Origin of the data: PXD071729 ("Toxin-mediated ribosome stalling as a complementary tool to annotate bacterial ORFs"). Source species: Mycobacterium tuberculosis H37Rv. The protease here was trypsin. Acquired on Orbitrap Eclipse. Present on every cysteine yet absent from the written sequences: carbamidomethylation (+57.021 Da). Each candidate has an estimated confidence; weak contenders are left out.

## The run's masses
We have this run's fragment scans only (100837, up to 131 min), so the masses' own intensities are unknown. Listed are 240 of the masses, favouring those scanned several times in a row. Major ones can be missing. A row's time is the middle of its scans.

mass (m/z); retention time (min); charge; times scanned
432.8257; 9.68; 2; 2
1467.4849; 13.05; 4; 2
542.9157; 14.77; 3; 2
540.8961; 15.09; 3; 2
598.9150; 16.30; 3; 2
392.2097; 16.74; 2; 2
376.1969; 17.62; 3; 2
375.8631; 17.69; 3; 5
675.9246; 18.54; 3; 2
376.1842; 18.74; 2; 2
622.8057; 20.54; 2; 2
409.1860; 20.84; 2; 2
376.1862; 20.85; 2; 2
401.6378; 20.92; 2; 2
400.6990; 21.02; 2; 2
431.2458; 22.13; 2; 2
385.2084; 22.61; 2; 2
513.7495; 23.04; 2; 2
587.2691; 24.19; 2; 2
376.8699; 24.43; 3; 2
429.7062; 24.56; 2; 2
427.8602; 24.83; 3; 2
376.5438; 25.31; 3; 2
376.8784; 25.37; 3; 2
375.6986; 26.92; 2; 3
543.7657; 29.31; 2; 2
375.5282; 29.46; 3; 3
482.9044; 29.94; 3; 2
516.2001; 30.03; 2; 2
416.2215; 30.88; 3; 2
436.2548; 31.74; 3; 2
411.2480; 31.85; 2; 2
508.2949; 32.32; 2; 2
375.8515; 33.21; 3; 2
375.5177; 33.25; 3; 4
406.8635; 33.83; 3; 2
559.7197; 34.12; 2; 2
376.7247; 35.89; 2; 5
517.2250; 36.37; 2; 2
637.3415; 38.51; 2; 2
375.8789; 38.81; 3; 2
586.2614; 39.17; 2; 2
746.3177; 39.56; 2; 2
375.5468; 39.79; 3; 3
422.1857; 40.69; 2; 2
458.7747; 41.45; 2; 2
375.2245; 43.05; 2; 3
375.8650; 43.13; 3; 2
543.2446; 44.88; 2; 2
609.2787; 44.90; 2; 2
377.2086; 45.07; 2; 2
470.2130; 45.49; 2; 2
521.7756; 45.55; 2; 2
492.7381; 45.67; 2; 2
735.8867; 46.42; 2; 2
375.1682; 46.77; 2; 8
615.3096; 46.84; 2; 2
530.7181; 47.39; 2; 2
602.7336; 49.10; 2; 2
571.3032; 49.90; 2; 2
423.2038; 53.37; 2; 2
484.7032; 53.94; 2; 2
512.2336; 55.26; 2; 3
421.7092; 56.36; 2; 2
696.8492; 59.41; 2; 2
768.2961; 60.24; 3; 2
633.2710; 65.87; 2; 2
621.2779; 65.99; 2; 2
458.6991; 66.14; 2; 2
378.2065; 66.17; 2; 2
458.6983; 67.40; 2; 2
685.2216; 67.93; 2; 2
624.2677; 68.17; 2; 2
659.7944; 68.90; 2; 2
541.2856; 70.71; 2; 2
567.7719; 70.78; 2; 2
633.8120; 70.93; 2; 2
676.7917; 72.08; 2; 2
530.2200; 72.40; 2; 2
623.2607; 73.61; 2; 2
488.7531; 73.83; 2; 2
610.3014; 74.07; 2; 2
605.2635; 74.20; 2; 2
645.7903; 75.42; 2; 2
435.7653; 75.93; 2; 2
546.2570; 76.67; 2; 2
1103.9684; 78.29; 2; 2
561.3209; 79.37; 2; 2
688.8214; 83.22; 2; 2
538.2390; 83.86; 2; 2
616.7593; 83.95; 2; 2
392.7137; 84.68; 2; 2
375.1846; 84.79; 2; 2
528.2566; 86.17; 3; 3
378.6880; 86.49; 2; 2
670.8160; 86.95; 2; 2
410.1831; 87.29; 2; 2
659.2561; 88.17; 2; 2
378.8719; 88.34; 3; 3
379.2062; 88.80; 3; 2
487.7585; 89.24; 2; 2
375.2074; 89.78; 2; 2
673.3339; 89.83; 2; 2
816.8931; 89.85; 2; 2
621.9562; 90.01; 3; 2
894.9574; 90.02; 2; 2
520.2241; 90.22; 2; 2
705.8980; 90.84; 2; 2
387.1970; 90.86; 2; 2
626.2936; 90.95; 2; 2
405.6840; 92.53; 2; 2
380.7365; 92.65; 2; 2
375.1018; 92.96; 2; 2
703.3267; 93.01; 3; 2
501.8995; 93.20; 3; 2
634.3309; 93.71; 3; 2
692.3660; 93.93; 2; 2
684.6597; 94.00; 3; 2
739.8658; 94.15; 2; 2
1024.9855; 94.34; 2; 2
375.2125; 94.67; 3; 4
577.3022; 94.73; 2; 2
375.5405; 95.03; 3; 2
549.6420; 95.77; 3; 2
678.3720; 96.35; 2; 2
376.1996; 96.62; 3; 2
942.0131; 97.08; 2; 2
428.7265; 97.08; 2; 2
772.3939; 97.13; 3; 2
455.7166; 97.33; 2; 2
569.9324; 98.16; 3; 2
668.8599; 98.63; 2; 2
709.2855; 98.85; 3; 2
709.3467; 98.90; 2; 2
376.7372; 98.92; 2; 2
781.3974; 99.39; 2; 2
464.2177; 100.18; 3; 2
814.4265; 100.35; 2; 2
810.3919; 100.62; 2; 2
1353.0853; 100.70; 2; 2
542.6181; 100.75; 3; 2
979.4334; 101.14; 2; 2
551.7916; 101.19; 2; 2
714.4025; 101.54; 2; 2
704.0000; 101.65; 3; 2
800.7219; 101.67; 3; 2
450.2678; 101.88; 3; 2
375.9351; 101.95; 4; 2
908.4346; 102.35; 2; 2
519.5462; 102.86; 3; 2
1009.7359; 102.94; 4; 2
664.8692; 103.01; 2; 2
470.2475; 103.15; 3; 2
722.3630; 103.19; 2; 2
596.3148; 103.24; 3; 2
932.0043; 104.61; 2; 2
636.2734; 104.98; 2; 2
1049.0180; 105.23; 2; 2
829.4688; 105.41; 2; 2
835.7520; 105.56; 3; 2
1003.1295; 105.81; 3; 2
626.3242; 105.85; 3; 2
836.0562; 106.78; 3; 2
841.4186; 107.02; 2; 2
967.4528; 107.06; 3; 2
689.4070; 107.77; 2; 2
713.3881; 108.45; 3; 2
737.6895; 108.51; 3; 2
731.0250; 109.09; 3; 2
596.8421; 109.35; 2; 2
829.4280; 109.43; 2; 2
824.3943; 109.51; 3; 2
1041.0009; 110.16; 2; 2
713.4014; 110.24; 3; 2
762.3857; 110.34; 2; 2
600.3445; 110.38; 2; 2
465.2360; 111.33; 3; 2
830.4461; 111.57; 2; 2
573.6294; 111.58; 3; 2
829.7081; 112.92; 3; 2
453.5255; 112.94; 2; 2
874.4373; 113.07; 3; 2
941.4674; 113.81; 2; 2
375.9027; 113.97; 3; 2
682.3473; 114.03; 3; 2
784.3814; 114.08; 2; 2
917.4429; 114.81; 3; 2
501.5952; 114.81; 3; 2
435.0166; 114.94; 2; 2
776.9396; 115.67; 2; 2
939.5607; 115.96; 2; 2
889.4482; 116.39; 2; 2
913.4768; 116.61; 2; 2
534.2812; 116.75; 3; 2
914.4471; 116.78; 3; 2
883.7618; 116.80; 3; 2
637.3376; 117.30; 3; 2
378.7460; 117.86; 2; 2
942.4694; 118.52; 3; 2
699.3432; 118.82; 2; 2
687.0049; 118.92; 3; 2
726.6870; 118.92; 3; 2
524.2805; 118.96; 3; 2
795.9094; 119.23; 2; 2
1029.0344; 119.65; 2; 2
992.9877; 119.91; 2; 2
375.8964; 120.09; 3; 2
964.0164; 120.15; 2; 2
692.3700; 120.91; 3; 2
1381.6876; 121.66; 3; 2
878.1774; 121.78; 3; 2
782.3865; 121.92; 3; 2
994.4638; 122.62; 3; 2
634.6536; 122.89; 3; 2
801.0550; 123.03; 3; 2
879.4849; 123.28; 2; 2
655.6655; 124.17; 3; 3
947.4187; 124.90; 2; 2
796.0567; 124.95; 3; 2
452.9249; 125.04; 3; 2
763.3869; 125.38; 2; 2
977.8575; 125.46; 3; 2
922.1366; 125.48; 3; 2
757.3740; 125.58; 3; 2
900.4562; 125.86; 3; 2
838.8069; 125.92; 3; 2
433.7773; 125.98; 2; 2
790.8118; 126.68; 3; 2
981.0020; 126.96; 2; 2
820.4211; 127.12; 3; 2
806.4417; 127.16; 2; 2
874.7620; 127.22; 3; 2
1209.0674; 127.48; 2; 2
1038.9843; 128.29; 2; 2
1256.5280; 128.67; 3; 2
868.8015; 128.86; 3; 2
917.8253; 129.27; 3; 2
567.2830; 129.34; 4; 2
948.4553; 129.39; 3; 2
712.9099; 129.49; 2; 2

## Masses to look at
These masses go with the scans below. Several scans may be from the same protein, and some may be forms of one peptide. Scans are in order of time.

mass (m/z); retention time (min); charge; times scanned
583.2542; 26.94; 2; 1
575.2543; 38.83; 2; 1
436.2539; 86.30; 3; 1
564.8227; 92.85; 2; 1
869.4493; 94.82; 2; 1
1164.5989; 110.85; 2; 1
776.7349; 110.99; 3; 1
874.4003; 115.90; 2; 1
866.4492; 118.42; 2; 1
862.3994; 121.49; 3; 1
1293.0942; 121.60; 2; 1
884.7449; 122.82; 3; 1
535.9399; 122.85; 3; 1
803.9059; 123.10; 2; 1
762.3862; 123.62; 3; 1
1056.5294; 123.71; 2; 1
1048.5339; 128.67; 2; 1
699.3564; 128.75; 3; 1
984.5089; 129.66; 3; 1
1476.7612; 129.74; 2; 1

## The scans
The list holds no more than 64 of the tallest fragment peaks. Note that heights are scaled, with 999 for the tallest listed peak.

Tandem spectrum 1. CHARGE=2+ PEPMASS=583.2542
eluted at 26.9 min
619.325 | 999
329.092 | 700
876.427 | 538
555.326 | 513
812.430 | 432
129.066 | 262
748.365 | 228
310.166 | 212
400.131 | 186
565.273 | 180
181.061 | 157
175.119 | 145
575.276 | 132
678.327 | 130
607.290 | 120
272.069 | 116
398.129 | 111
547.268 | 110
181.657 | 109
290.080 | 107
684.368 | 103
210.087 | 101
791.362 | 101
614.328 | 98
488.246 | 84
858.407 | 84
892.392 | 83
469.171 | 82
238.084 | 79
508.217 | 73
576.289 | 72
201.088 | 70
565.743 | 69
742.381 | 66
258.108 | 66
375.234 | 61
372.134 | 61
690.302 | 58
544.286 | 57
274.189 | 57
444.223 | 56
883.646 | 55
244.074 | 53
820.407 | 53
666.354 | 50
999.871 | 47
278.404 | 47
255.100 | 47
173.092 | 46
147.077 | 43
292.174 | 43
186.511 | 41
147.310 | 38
Peptide: ECGAEPM(+15.99)TVR
Certainty: 99%
Source protein: Pyridoxal 5'-phosphate synthase subunit PdxT (pdxT, P9WII7)
Fragment assignments:
y1 +R	175.119
y2 +V	274.189
y3 +T	375.234
y5 +PM(+15.99)	619.325
y5^2	310.166
y6 +E	748.365
y8 +GA	876.427
b2 +EC	290.080
y5-64	555.326
y6-64	684.368
y8-64	812.430
y8-18	858.407
b2-18	272.069
b3-18	329.092
b4-18	400.131
internal GA	129.066
internal AE-28	173.092
internal AE	201.088
internal GAE	258.108

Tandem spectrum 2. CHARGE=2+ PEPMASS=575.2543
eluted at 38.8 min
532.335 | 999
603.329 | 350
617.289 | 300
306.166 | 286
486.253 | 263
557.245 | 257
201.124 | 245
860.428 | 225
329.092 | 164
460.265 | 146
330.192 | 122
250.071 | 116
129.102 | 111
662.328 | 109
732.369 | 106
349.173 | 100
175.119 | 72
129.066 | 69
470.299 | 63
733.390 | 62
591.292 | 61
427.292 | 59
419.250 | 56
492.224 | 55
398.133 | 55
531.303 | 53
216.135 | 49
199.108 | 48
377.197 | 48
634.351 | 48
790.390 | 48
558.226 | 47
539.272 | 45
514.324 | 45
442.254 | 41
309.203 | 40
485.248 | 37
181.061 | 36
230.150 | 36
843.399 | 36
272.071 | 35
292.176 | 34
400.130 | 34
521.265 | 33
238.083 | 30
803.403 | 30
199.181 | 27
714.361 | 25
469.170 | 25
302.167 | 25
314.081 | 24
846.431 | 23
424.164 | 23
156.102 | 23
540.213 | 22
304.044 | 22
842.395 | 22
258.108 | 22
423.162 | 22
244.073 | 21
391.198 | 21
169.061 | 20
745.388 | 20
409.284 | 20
Relative to scan 1, this peptide measures about 16.00 Da lighter. Shared peaks include that scan's y1. Moved by the same mass, divided by the ion's charge: that scan's y5 to 603.329, y5^2 to 302.167, y6 to 732.369, y8 to 860.428.
Peptide: ECGAEPMTVR
Certainty: 99%
Source protein: Pyridoxal 5'-phosphate synthase subunit PdxT (pdxT, P9WII7)
Fragment assignments:
y1 +R	175.119
y5	603.329
y5^2	302.167
y6 +E	732.369
y7 +A	803.403
y8 +G	860.428
y6-18	714.361
y8-17	843.399
b2-18	272.071
b3-18	329.092
b4-18	400.130
Further peaks fit a co-eluting peptide: EGGDGAAVDAMR (2+), giving y3 377.197, y4 492.224, y5 591.292, y6 662.328, y8 790.390

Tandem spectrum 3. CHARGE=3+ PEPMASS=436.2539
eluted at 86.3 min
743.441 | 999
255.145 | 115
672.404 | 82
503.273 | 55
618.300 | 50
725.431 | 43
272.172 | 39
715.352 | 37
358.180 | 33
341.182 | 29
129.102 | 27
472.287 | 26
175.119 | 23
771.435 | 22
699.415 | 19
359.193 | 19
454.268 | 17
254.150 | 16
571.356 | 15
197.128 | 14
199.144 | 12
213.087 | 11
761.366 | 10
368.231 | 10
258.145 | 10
Peptide: no reliable match

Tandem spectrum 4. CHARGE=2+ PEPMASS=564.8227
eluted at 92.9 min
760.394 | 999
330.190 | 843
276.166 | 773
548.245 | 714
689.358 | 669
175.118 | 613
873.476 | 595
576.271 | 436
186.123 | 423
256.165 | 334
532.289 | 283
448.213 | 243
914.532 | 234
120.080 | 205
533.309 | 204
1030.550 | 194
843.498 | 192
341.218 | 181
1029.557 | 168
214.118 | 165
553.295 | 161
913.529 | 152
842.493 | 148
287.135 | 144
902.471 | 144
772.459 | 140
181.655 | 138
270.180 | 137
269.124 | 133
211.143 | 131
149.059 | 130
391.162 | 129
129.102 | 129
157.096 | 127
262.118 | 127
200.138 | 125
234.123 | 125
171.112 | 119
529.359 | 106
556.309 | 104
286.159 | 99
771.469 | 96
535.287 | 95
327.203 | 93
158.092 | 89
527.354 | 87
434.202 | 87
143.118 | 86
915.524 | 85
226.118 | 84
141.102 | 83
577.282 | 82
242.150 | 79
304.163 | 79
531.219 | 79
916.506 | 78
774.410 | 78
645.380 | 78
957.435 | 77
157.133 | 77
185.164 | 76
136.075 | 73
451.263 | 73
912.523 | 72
Peptide: VGVLALQGDTR
Certainty: 99%
Source protein: Pyridoxal 5'-phosphate synthase subunit PdxT (pdxT, P9WII7)
Fragment assignments:
y1 +R	175.118
y2 +T	276.166
y4 +GD	448.213
y5 +Q	576.271
y6 +L	689.358
y7 +A	760.394
y8 +L	873.476
y10 +GV	1029.557
b2 +VG	157.096
b3 +V	256.165
y1-17	158.092
a2	129.102
precursor-17^2	556.309
internal LQ	242.150
internal GVL	270.180
internal GVLA	341.218

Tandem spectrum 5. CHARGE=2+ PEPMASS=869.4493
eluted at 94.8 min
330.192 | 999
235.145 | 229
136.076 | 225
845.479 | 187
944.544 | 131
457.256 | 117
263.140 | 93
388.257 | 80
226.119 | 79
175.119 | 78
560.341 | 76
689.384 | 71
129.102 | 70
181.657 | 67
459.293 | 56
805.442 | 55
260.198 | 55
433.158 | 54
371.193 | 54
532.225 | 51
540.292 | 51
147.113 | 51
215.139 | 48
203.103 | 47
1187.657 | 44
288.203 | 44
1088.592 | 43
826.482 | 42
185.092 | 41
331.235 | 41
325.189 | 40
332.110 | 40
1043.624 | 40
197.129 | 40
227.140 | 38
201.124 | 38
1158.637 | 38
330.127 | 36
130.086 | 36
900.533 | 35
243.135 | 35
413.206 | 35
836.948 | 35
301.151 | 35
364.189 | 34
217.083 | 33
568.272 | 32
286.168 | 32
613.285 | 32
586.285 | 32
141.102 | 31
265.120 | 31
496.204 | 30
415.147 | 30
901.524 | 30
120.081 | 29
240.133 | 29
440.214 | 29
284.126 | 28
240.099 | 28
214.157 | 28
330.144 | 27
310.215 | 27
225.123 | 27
Peptide: VYTTDDVVGVETAGALK
Certainty: 99%
Source protein: Glycerol-3-phosphate dehydrogenase [NAD(P)+] 1 (gpsA1, P9WN75)
Fragment assignments:
y1 +K	147.113
y2 +L	260.198
y3 +A	331.235
y4 +G	388.257
y5 +A	459.293
y6 +T	560.341
y7 +E	689.384
y9 +GV	845.479
y10 +V	944.544
y12 +DV	1158.637
b2 +VY	263.140
b3 +T	364.189
y1-18	129.102
y1-17	130.086
a2	235.145
internal TAGA	301.151
internal TDD	332.110
internal DVVG	371.193
internal TTDD	433.158
immonium Y	136.076

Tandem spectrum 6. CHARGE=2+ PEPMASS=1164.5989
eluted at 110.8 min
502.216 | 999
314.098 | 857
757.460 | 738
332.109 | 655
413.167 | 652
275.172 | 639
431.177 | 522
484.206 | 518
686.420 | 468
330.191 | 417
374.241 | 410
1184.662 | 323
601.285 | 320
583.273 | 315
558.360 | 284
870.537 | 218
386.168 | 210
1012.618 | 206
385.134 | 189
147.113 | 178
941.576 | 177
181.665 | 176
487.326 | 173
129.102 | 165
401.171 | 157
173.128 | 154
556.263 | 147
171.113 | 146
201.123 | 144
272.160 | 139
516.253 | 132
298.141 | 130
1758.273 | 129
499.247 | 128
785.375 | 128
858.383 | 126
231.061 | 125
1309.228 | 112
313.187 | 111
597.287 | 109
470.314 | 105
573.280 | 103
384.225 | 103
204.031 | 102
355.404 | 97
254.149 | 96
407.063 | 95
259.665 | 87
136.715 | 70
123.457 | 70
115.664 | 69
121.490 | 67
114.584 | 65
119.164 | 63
Peptide: DDTVAVIGCGGVGDAAIAGAALVGAK
Certainty: 99%
Source protein: S-nitrosomycothiol reductase MscR (mscR, O53533)
Fragment assignments:
y1 +K	147.113
y3 +GA	275.172
y4 +V	374.241
y5 +L	487.326
y6 +A	558.360
y8 +GA	686.420
y9 +A	757.460
y10 +I	870.537
y11 +A	941.576
y12 +A	1012.618
y14 +GD	1184.662
b2 +DD	231.061
b3 +T	332.109
b4 +V	431.177
b5 +A	502.216
b6 +V	601.285
y1-18	129.102
y2-17	201.123
b3-18	314.098
b4-18	413.167
b5-18	484.206
b6-18	583.273
internal VA	171.113
internal TVA-18	254.149
internal TVA	272.160
internal AIAG	313.187

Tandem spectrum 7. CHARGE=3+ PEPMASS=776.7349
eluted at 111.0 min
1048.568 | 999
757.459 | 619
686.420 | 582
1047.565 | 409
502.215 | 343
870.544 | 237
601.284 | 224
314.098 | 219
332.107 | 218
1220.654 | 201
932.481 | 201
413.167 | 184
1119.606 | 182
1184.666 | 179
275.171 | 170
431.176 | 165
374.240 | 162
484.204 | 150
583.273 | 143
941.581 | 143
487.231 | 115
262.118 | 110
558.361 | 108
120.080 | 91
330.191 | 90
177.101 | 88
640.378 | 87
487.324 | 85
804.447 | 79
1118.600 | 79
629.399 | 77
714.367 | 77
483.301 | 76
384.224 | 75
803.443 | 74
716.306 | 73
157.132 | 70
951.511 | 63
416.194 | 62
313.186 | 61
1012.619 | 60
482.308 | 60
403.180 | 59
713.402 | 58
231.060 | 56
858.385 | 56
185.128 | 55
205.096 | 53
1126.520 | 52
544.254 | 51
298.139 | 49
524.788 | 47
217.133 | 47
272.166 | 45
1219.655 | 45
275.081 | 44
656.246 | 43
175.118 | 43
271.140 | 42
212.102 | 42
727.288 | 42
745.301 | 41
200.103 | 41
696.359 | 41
The same neutral mass as scan 6, at another charge and at about the same time. Recurring here: that scan's y5, y6, y8, y9, y10, y11, y12 and y14.
Peptide: DDTVAVIGCGGVGDAAIAGAALVGAK
Certainty: 99%
Source protein: S-nitrosomycothiol reductase MscR (mscR, O53533)
Fragment assignments:
y3 +GAK	275.171
y4 +V	374.240
y5 +L	487.324
y6 +A	558.361
y7 +A	629.399
y8 +G	686.420
y9 +A	757.459
y10 +I	870.544
y11 +A	941.581
y12 +A	1012.619
y14 +GD	1184.666
b2 +DD	231.060
b3 +T	332.107
b4 +V	431.176
b5 +A	502.215
b6 +V	601.284
b7 +I	714.367
b3-18	314.098
b4-18	413.167
b5-18	484.204
b6-18	583.273
b7-18	696.359
b12-18	1126.520
a4	403.180
internal AI-28	157.132
internal AI	185.128
internal AGA	200.103
internal GGVG	271.140
internal GCG	275.081
internal AIAG	313.186

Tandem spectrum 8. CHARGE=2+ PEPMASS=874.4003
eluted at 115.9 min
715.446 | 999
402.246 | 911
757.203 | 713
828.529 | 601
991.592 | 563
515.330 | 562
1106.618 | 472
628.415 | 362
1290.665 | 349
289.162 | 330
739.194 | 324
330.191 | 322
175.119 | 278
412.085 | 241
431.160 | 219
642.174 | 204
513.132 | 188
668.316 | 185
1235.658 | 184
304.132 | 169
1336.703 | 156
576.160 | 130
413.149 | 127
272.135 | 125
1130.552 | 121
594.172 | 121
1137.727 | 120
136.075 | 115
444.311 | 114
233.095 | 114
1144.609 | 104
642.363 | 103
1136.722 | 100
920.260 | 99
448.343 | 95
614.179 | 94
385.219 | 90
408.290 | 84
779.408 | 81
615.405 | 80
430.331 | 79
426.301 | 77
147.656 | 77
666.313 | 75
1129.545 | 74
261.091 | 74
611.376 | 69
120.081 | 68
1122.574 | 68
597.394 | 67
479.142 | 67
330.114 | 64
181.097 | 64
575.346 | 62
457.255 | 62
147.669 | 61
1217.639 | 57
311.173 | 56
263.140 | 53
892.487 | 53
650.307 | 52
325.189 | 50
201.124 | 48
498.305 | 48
Peptide: unidentified

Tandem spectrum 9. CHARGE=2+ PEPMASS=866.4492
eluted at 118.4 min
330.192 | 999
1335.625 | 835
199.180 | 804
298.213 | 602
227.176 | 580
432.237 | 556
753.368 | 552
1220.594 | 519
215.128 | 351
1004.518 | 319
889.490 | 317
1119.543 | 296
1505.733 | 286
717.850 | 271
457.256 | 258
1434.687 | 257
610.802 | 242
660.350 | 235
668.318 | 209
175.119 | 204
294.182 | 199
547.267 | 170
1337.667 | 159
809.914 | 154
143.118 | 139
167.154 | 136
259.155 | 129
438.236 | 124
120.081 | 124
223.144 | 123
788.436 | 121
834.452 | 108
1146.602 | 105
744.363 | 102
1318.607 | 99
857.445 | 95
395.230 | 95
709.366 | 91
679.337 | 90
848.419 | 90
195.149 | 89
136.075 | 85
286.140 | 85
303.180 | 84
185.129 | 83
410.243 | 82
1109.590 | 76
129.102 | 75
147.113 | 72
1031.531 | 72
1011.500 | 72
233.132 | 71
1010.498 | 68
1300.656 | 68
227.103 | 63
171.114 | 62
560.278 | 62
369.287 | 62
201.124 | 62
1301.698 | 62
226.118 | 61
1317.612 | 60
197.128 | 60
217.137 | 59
Peptide: IIAVDTDDTKLDWAR
Certainty: 99%
Source protein: S-nitrosomycothiol reductase MscR (mscR, O53533)
Fragment assignments:
y1 +R	175.119
y3 +WA	432.237
y4 +D	547.267
y5 +L	660.350
y6 +K	788.436
y7 +T	889.490
y8 +D	1004.518
y9 +D	1119.543
y9^2	560.278
y10 +T	1220.594
y10^2	610.802
y11 +D	1335.625
y11^2	668.318
y12 +V	1434.687
y12^2	717.850
y13 +A	1505.733
y13^2	753.368
y14^2 +I	809.914
b2 +II	227.176
b3 +A	298.213
b12	1300.656
y11-18	1317.612
y11-17	1318.607
y13-18^2	744.363
a2	199.180
precursor-18^2	857.445
internal AV-28	143.118
internal AV	171.114
internal IA	185.129
internal AVD	286.140

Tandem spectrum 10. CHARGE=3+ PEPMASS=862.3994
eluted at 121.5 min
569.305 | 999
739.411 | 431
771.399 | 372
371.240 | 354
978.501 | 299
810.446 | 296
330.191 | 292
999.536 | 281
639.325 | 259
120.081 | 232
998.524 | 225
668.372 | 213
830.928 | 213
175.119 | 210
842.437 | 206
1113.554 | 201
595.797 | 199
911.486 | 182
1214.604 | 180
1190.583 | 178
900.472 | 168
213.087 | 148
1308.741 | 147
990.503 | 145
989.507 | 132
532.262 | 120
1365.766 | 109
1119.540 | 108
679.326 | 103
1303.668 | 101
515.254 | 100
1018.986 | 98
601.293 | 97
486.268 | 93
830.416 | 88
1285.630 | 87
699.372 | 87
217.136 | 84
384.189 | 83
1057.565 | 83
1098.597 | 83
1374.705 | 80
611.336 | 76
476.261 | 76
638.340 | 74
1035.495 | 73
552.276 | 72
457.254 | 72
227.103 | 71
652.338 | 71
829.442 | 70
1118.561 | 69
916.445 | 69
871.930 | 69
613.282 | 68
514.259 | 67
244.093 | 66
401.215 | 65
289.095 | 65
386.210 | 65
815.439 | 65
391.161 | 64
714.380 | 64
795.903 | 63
Peptide: NAFGSQVDSFEGDIEFAGLDDPVR
Certainty: 90%
Source protein: Pyridoxal 5'-phosphate synthase subunit PdxT (pdxT, P9WII7)
Fragment assignments:
y1 +R	175.119
y3 +PV	371.240
y4 +D	486.268
y5 +D	601.293
y6 +L	714.380
y7 +G	771.399
y8 +A	842.437
y9 +F	989.507
y11-17	1214.604
immonium F	120.081
y9 13C	990.503

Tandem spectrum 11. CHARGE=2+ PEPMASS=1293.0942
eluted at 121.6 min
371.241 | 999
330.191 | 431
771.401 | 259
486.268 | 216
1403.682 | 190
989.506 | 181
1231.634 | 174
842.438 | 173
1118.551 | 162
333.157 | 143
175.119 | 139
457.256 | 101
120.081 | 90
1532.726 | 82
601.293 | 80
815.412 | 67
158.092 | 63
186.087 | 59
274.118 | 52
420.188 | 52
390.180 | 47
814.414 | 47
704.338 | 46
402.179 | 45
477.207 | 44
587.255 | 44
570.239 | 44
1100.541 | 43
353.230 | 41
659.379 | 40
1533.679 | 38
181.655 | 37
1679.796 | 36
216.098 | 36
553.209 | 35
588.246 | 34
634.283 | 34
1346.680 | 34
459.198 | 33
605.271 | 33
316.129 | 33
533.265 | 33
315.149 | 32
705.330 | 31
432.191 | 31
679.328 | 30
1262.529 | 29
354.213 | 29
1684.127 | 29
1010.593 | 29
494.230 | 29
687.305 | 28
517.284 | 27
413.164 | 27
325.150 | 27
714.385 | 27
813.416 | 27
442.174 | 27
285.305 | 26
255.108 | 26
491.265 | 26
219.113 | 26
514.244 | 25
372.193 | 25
The same neutral mass as scan 10, at another charge and at about the same time. Shared peaks include that scan's y1, y3, y4, y5, y6, y7, y8 and y9.
Peptide: NAFGSQVDSFEGDIEFAGLDDPVR
Certainty: 99%
Source protein: Pyridoxal 5'-phosphate synthase subunit PdxT (pdxT, P9WII7)
Fragment assignments:
y1 +R	175.119
y3 +PV	371.241
y4 +D	486.268
y5 +D	601.293
y6 +L	714.385
y7 +G	771.401
y8 +A	842.438
y9 +F	989.506
y10 +E	1118.551
y11 +I	1231.634
y13 +GD	1403.682
y14 +E	1532.726
y15 +F	1679.796
b2 +NA	186.087
b3 +F	333.157
b4 +G	390.180
b5 +S	477.207
b6 +Q	605.271
b7 +V	704.338
y3-18	353.230
y3-17	354.213
y10-18	1100.541
b3-18	315.149
b3-17	316.129
b5-18	459.198
b6-18	587.255
b6-17	588.246
b7-17	687.305
a2	158.092
internal SQ	216.098
internal AF	219.113
internal FGSQ	420.188
immonium F	120.081

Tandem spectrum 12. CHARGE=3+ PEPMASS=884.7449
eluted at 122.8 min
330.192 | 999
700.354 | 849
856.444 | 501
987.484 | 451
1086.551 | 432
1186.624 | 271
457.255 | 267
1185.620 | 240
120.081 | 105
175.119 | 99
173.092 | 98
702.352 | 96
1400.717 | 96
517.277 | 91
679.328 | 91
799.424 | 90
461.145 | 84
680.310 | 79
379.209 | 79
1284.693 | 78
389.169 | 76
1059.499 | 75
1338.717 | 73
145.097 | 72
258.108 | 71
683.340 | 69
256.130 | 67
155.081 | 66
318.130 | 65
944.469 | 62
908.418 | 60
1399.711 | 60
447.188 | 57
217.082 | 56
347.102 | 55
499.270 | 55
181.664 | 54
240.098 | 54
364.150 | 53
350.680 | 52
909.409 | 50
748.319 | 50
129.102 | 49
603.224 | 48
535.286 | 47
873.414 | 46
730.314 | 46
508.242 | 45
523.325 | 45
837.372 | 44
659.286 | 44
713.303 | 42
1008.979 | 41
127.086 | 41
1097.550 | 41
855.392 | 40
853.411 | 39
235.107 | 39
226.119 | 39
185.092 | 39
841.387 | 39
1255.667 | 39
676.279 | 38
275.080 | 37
Peptide: ATTDFTEAANCADVVVMGVPSHGFR
Certainty: 99%
Source protein: Glycerol-3-phosphate dehydrogenase [NAD(P)+] 1 (gpsA1, P9WN75)
Fragment assignments:
y1 +R	175.119
y3 +GF	379.209
y6 +PSH	700.354
y6^2	350.680
y7 +V	799.424
y8 +G	856.444
y9 +M	987.484
y10 +V	1086.551
y11 +V	1185.620
y12 +V	1284.693
y13 +D	1399.711
b2 +AT	173.092
b4 +TD	389.169
b8	837.372
b2-18	155.081
b3-18	256.130
b7-18	748.319
a2	145.097
internal PS	185.092
internal TD	217.082
internal NC	275.080
internal TTD	318.130
internal CAD	347.102
internal TDF	364.150
internal NCAD	461.145
immonium F	120.081
y11 13C	1186.624
y13 13C	1400.717

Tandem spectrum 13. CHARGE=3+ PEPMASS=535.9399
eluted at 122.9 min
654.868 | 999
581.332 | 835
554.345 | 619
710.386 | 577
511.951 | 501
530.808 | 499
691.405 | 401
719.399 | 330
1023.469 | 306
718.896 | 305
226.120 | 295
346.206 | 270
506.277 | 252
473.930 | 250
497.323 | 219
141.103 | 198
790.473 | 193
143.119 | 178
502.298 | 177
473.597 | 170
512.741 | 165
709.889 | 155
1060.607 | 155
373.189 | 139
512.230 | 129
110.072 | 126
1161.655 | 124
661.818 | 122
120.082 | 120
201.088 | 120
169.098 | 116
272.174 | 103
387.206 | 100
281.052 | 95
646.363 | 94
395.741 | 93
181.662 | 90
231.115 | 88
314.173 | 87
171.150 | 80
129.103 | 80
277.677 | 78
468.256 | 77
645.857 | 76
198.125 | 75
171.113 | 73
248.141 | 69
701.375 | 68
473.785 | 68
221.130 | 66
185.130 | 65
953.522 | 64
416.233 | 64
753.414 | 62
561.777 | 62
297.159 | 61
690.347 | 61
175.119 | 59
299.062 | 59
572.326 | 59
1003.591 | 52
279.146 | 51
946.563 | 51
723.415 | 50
Peptide: GLIAEVPGHEVHGSGF
Certainty: 90%
Source protein: Glycerol-3-phosphate dehydrogenase [NAD(P)+] 1 (gpsA1, P9WN75)
Fragment assignments:
y10	1023.469
y10^2	512.230
y11^2 +V	561.777
y13^2 +AE	661.818
b2 +GL	171.113
b8-18	719.399
a2	143.119
immonium H	110.072
immonium F	120.082
Further peaks fit a co-eluting peptide: APQFTGGGVVHGPKPR (3+), giving b2 169.098, y1 175.119, y2 272.174, b3 297.159, y4 497.323, y5 554.345, y6 691.405, y7 790.473, y9 946.563, y10 1003.591, y11 1060.607, y12 1161.655

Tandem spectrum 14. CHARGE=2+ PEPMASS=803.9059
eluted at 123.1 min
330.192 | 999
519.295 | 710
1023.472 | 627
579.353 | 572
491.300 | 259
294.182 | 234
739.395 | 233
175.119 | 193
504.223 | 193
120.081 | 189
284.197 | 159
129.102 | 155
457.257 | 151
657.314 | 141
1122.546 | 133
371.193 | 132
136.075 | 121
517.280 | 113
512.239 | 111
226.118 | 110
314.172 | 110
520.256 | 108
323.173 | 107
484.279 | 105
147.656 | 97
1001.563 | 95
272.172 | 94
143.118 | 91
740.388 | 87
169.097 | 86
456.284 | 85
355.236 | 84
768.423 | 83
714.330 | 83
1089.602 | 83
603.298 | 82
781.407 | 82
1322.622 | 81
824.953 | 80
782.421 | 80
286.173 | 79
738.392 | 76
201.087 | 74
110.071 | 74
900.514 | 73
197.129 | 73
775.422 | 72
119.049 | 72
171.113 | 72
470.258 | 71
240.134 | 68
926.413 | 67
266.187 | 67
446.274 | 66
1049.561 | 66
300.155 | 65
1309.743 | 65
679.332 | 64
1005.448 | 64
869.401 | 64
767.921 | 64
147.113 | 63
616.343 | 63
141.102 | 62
Peptide: GLIAEVPGHEVHGSGF selected as M+1
Certainty: 99%
Source protein: Glycerol-3-phosphate dehydrogenase [NAD(P)+] 1 (gpsA1, P9WN75)
Fragment assignments:
y5	504.223
y6 +V	603.298
y8 +HE	869.401
y9 +G	926.413
y10 +P	1023.472
y10^2	512.239
y11 +V	1122.546
y13 +AE	1322.622
b2 +GL	171.113
b3 +I	284.197
b4 +A	355.236
b5 +E	484.279
y7-18	714.330
y10-18	1005.448
b3-18	266.187
a2	143.118
a5	456.284
internal IAE	314.172
internal PGHEV	520.256
internal PGHEVH	657.314
immonium H	110.071
immonium F	120.081

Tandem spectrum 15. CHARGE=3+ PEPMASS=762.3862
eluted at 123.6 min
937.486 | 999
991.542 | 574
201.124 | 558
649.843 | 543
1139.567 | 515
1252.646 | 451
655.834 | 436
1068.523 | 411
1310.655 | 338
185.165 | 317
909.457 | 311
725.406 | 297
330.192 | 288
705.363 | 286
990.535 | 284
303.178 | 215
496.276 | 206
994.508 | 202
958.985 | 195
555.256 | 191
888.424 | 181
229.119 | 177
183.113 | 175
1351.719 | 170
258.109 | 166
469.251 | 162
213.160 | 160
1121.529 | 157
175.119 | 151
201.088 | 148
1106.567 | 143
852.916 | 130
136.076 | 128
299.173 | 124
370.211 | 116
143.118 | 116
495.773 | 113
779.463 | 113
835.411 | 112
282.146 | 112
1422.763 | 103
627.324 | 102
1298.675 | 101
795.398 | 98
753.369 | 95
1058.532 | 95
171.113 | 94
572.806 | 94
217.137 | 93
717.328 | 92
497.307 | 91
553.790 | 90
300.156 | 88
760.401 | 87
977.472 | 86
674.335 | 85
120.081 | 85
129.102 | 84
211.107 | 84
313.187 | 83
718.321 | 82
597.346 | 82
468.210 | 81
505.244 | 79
Peptide: EVAEGYAAAAVLAMPDQHLATR selected as M+1
Certainty: 99%
Source protein: Glycerol-3-phosphate dehydrogenase [NAD(P)+] 1 (gpsA1, P9WN75)
Fragment assignments:
y1 +R	175.119
y5	597.346
y5^2	299.173
y6 +Q	725.406
y8 +PD	937.486
y8^2	469.251
y9 +M	1068.523
y10 +A	1139.567
y11 +L	1252.646
y12 +V	1351.719
y13 +A	1422.763
b2 +EV	229.119
b3 +A	300.156
b2-18	211.107
b3-18	282.146
b5-18	468.210
a2	201.124
internal AEG	258.109
internal AAAV	313.187
immonium Y	136.076

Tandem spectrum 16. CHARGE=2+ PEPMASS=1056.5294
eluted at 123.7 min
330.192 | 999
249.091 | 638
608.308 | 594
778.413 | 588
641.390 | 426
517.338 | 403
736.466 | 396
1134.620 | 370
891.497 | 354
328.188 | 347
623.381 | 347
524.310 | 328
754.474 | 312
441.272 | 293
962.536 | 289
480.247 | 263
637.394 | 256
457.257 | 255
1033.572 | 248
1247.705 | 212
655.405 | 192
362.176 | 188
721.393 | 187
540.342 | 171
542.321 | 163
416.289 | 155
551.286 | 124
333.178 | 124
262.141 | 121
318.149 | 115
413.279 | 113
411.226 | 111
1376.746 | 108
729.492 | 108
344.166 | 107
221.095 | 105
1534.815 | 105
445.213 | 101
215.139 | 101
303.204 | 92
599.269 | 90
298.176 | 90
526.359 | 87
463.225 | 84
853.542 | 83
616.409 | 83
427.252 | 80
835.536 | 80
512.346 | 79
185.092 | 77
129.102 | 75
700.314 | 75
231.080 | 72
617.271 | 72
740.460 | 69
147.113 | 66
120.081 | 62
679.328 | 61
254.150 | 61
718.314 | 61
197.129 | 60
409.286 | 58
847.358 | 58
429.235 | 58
Peptide: M(+15.99)TLTDGTELTAALGIGAFADK
Certainty: 99%
Source protein: S-nitrosomycothiol reductase MscR (mscR, O53533)
Fragment assignments:
y1 +K	147.113
y2 +D	262.141
y3 +A	333.178
y4 +F	480.247
y5 +A	551.286
y6 +G	608.308
y7 +I	721.393
y8 +G	778.413
y9 +L	891.497
y10 +A	962.536
y11 +A	1033.572
y12 +T	1134.620
y13 +L	1247.705
y14 +E	1376.746
y16 +GT	1534.815
b2 +M(+15.99)T	249.091
b3 +L	362.176
b4 +T	463.225
y1-18	129.102
b2-64	185.092
b2-18	231.080
b3-64	298.176
b3-18	344.166
b4-18	445.213
b7-18	718.314
b8-18	847.358
a2	221.095
internal TL-18	197.129
internal TL	215.139
immonium F	120.081

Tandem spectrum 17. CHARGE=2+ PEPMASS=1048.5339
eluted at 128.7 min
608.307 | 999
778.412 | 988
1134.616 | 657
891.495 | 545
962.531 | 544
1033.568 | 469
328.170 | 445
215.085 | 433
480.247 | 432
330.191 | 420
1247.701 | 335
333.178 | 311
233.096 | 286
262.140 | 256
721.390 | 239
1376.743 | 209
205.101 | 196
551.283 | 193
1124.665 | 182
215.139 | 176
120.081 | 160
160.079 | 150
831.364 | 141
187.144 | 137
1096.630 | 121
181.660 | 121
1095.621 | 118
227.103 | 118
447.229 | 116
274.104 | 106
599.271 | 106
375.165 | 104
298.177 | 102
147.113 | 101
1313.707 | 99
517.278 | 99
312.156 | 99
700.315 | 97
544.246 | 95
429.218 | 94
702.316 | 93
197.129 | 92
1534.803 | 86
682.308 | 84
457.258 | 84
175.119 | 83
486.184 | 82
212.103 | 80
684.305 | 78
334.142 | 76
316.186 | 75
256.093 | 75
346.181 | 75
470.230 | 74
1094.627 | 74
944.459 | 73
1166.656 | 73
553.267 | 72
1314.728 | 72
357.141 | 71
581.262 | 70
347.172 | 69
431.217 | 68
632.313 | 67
Against scan 16, this peptide measures about 15.99 Da lighter. The peaks in common include scan 16's y8, y9, y10, y11, y12, y13, y14 and y16. Moved by the same mass: that scan's b2 to 233.096, b3 to 346.181, b4 to 447.229.
Peptide: MTLTDGTELTAALGIGAFADK
Certainty: 99%
Source protein: S-nitrosomycothiol reductase MscR (mscR, O53533)
Fragment assignments:
y1 +K	147.113
y2 +D	262.140
y3 +A	333.178
y4 +F	480.247
y5 +A	551.283
y6 +G	608.307
y7 +I	721.390
y8 +G	778.412
y9 +L	891.495
y10 +A	962.531
y11 +A	1033.568
y12 +T	1134.616
y13 +L	1247.701
y14 +E	1376.743
y16 +GT	1534.803
b2 +MT	233.096
b3 +L	346.181
b4 +T	447.229
b2-18	215.085
b3-18	328.170
b4-18	429.218
b5-18	544.246
b7-18	702.316
b8-18	831.364
a2	205.101
internal TL-28	187.144
internal TL-18	197.129
internal TL	215.139
internal TDG-18	256.093
internal TDG	274.104
internal TLT-18	298.177
internal TLT	316.186
internal FAD	334.142
internal GAFA	347.172
internal TLTD	431.217
immonium F	120.081

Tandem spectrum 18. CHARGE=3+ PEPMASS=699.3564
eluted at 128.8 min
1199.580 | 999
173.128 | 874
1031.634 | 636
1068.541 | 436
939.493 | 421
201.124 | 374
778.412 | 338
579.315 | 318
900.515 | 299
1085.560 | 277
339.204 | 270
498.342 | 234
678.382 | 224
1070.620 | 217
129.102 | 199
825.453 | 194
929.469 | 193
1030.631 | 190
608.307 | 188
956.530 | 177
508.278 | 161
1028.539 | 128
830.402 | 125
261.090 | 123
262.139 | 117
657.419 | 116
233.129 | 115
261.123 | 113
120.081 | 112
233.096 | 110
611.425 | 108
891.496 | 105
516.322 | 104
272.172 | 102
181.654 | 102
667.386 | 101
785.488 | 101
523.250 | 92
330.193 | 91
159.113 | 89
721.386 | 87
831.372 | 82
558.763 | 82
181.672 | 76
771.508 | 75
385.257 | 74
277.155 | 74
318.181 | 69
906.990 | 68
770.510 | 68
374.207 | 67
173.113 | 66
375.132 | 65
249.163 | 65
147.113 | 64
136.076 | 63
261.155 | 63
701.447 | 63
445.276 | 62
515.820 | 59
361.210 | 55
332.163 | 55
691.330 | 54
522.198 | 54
The same neutral mass as scan 17, at another charge and at about the same time. Shared peaks include that scan's b2, y1, y2, y6, y7, y8 and y9.
Peptide: MTLTDGTELTAALGIGAFADK
Certainty: 90%
Source protein: S-nitrosomycothiol reductase MscR (mscR, O53533)
Fragment assignments:
y1 +K	147.113
y2 +D	262.139
y6	608.307
y7 +I	721.386
y8 +G	778.412
y9 +L	891.496
b2 +MT	233.096
y1-18	129.102
y11-18^2	508.278
b8-18	831.372
a3	318.181
immonium F	120.081
Further peaks fit a co-eluting peptide: SVVTGRDDVVGIDSSIILPR (3+), giving y2 272.172, y3 385.257, y4 498.342, y5 611.425, y7 785.488, b8 830.402, y8 900.515, b9 929.469, b10 1028.539, y10 1070.620, b11 1085.560

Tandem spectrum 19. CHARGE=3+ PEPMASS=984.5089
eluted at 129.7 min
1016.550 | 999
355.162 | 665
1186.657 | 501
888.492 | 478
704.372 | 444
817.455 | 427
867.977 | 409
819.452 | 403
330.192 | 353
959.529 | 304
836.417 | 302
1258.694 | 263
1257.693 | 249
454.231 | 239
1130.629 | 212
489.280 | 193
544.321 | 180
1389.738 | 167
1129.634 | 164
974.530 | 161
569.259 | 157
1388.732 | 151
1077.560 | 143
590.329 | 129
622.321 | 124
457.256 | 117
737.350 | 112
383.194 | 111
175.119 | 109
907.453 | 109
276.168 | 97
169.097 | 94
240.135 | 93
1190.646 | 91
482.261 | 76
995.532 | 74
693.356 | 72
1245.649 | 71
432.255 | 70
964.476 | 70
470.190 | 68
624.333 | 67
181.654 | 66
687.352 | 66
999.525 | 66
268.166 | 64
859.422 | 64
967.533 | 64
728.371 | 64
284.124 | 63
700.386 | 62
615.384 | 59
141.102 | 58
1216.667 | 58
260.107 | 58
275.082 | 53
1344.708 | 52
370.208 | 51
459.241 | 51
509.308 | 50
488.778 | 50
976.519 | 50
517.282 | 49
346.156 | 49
Peptide: VDPAADPAVAGLLGCGVMAGLGAAINTGGVTR
Certainty: 99%
Source protein: S-nitrosomycothiol reductase MscR (mscR, O53533)
Fragment assignments:
y1 +R	175.119
y2 +T	276.168
y4 +GV	432.255
y5 +G	489.280
y6 +T	590.329
y7 +N	704.372
y8 +I	817.455
y9 +A	888.492
y10 +A	959.529
y11 +G	1016.550
y12 +L	1129.634
y13 +G	1186.657
y14 +A	1257.693
y15 +M	1388.732
b4	383.194
b5 +A	454.231
b6 +D	569.259
b8 +PA	737.350
b9 +V	836.417
b10 +A	907.453
b11 +G	964.476
b12 +L	1077.560
b13 +L	1190.646
y11-17	999.525
internal PA-28	141.102
internal PA	169.097
internal PAA	240.135
internal MAG	260.107
internal PAV	268.166
internal GCG	275.082
internal DPA	284.124
internal DPAA	355.162
internal AAIN	370.208
internal PAVAGL	509.308
y12 13C	1130.629
y14 13C	1258.694
y15 13C	1389.738

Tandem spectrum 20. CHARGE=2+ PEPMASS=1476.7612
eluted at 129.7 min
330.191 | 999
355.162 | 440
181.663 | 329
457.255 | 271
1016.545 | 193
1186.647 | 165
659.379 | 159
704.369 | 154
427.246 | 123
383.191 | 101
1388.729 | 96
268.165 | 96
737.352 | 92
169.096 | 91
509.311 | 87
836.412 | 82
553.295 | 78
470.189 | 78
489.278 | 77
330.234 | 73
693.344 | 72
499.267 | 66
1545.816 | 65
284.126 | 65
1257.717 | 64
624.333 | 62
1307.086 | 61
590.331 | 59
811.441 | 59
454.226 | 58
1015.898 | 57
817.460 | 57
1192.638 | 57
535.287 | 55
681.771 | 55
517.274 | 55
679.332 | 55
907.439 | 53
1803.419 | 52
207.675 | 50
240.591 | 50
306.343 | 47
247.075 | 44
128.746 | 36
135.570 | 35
Peptide: VDPAADPAVAGLLGCGVMAGLGAAINTGGVTR selected as M+1
Certainty: 90%
Source protein: S-nitrosomycothiol reductase MscR (mscR, O53533)
Fragment assignments:
y5	489.278
y6 +T	590.331
y7 +N	704.369
y8 +I	817.460
y11 +GAA	1016.545
y13 +GL	1186.647
y15 +MA	1388.729
b4	383.191
b5 +A	454.226
b8 +DPA	737.352
b9 +V	836.412
b10 +A	907.439
internal PAV	268.165
internal DPA	284.126
internal DPAA	355.162
internal PAVAGL	509.311

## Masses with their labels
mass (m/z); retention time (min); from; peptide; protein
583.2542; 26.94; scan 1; ECGAEPM(+15.99)TVR; pdxT
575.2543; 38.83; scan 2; ECGAEPMTVR; pdxT
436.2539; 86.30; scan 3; unknown; -
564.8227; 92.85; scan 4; VGVLALQGDTR; pdxT
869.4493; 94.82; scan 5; VYTTDDVVGVETAGALK; gpsA1
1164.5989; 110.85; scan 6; DDTVAVIGCGGVGDAAIAGAALVGAK; mscR
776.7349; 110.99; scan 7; DDTVAVIGCGGVGDAAIAGAALVGAK; mscR
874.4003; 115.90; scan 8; unknown; -
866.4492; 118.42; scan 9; IIAVDTDDTKLDWAR; mscR
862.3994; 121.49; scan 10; NAFGSQVDSFEGDIEFAGLDDPVR; pdxT
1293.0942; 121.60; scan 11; NAFGSQVDSFEGDIEFAGLDDPVR; pdxT
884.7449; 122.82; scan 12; ATTDFTEAANCADVVVMGVPSHGFR; gpsA1
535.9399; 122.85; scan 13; GLIAEVPGHEVHGSGF; gpsA1
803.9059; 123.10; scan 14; GLIAEVPGHEVHGSGF selected as M+1; gpsA1
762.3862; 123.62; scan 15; EVAEGYAAAAVLAMPDQHLATR selected as M+1; gpsA1
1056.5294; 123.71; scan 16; M(+15.99)TLTDGTELTAALGIGAFADK; mscR
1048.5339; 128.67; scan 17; MTLTDGTELTAALGIGAFADK; mscR
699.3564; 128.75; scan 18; MTLTDGTELTAALGIGAFADK; mscR
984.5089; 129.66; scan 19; VDPAADPAVAGLLGCGVMAGLGAAINTGGVTR; mscR
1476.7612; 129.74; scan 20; VDPAADPAVAGLLGCGVMAGLGAAINTGGVTR selected as M+1; mscR

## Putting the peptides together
- Scans 1, 2, 4, 10 and 11: 3 peptides of Pyridoxal 5'-phosphate synthase subunit PdxT (pdxT, P9WII7). These scans cover residues 6-16, 24-33 and 114-137 of its 198 residues.
- Scans 5, 12, 13, 14 and 15: 4 peptides of Glycerol-3-phosphate dehydrogenase [NAD(P)+] 1 (gpsA1, P9WN75). These scans cover residues 67-91, 146-167, 179-195 and 326-341 of its 341 residues.
- Scans 6, 7, 9, 16, 17, 18, 19 and 20: 4 peptides of S-nitrosomycothiol reductase MscR (mscR, O53533). These scans cover residues 117-137, 148-205 and 207-221 of its 361 residues.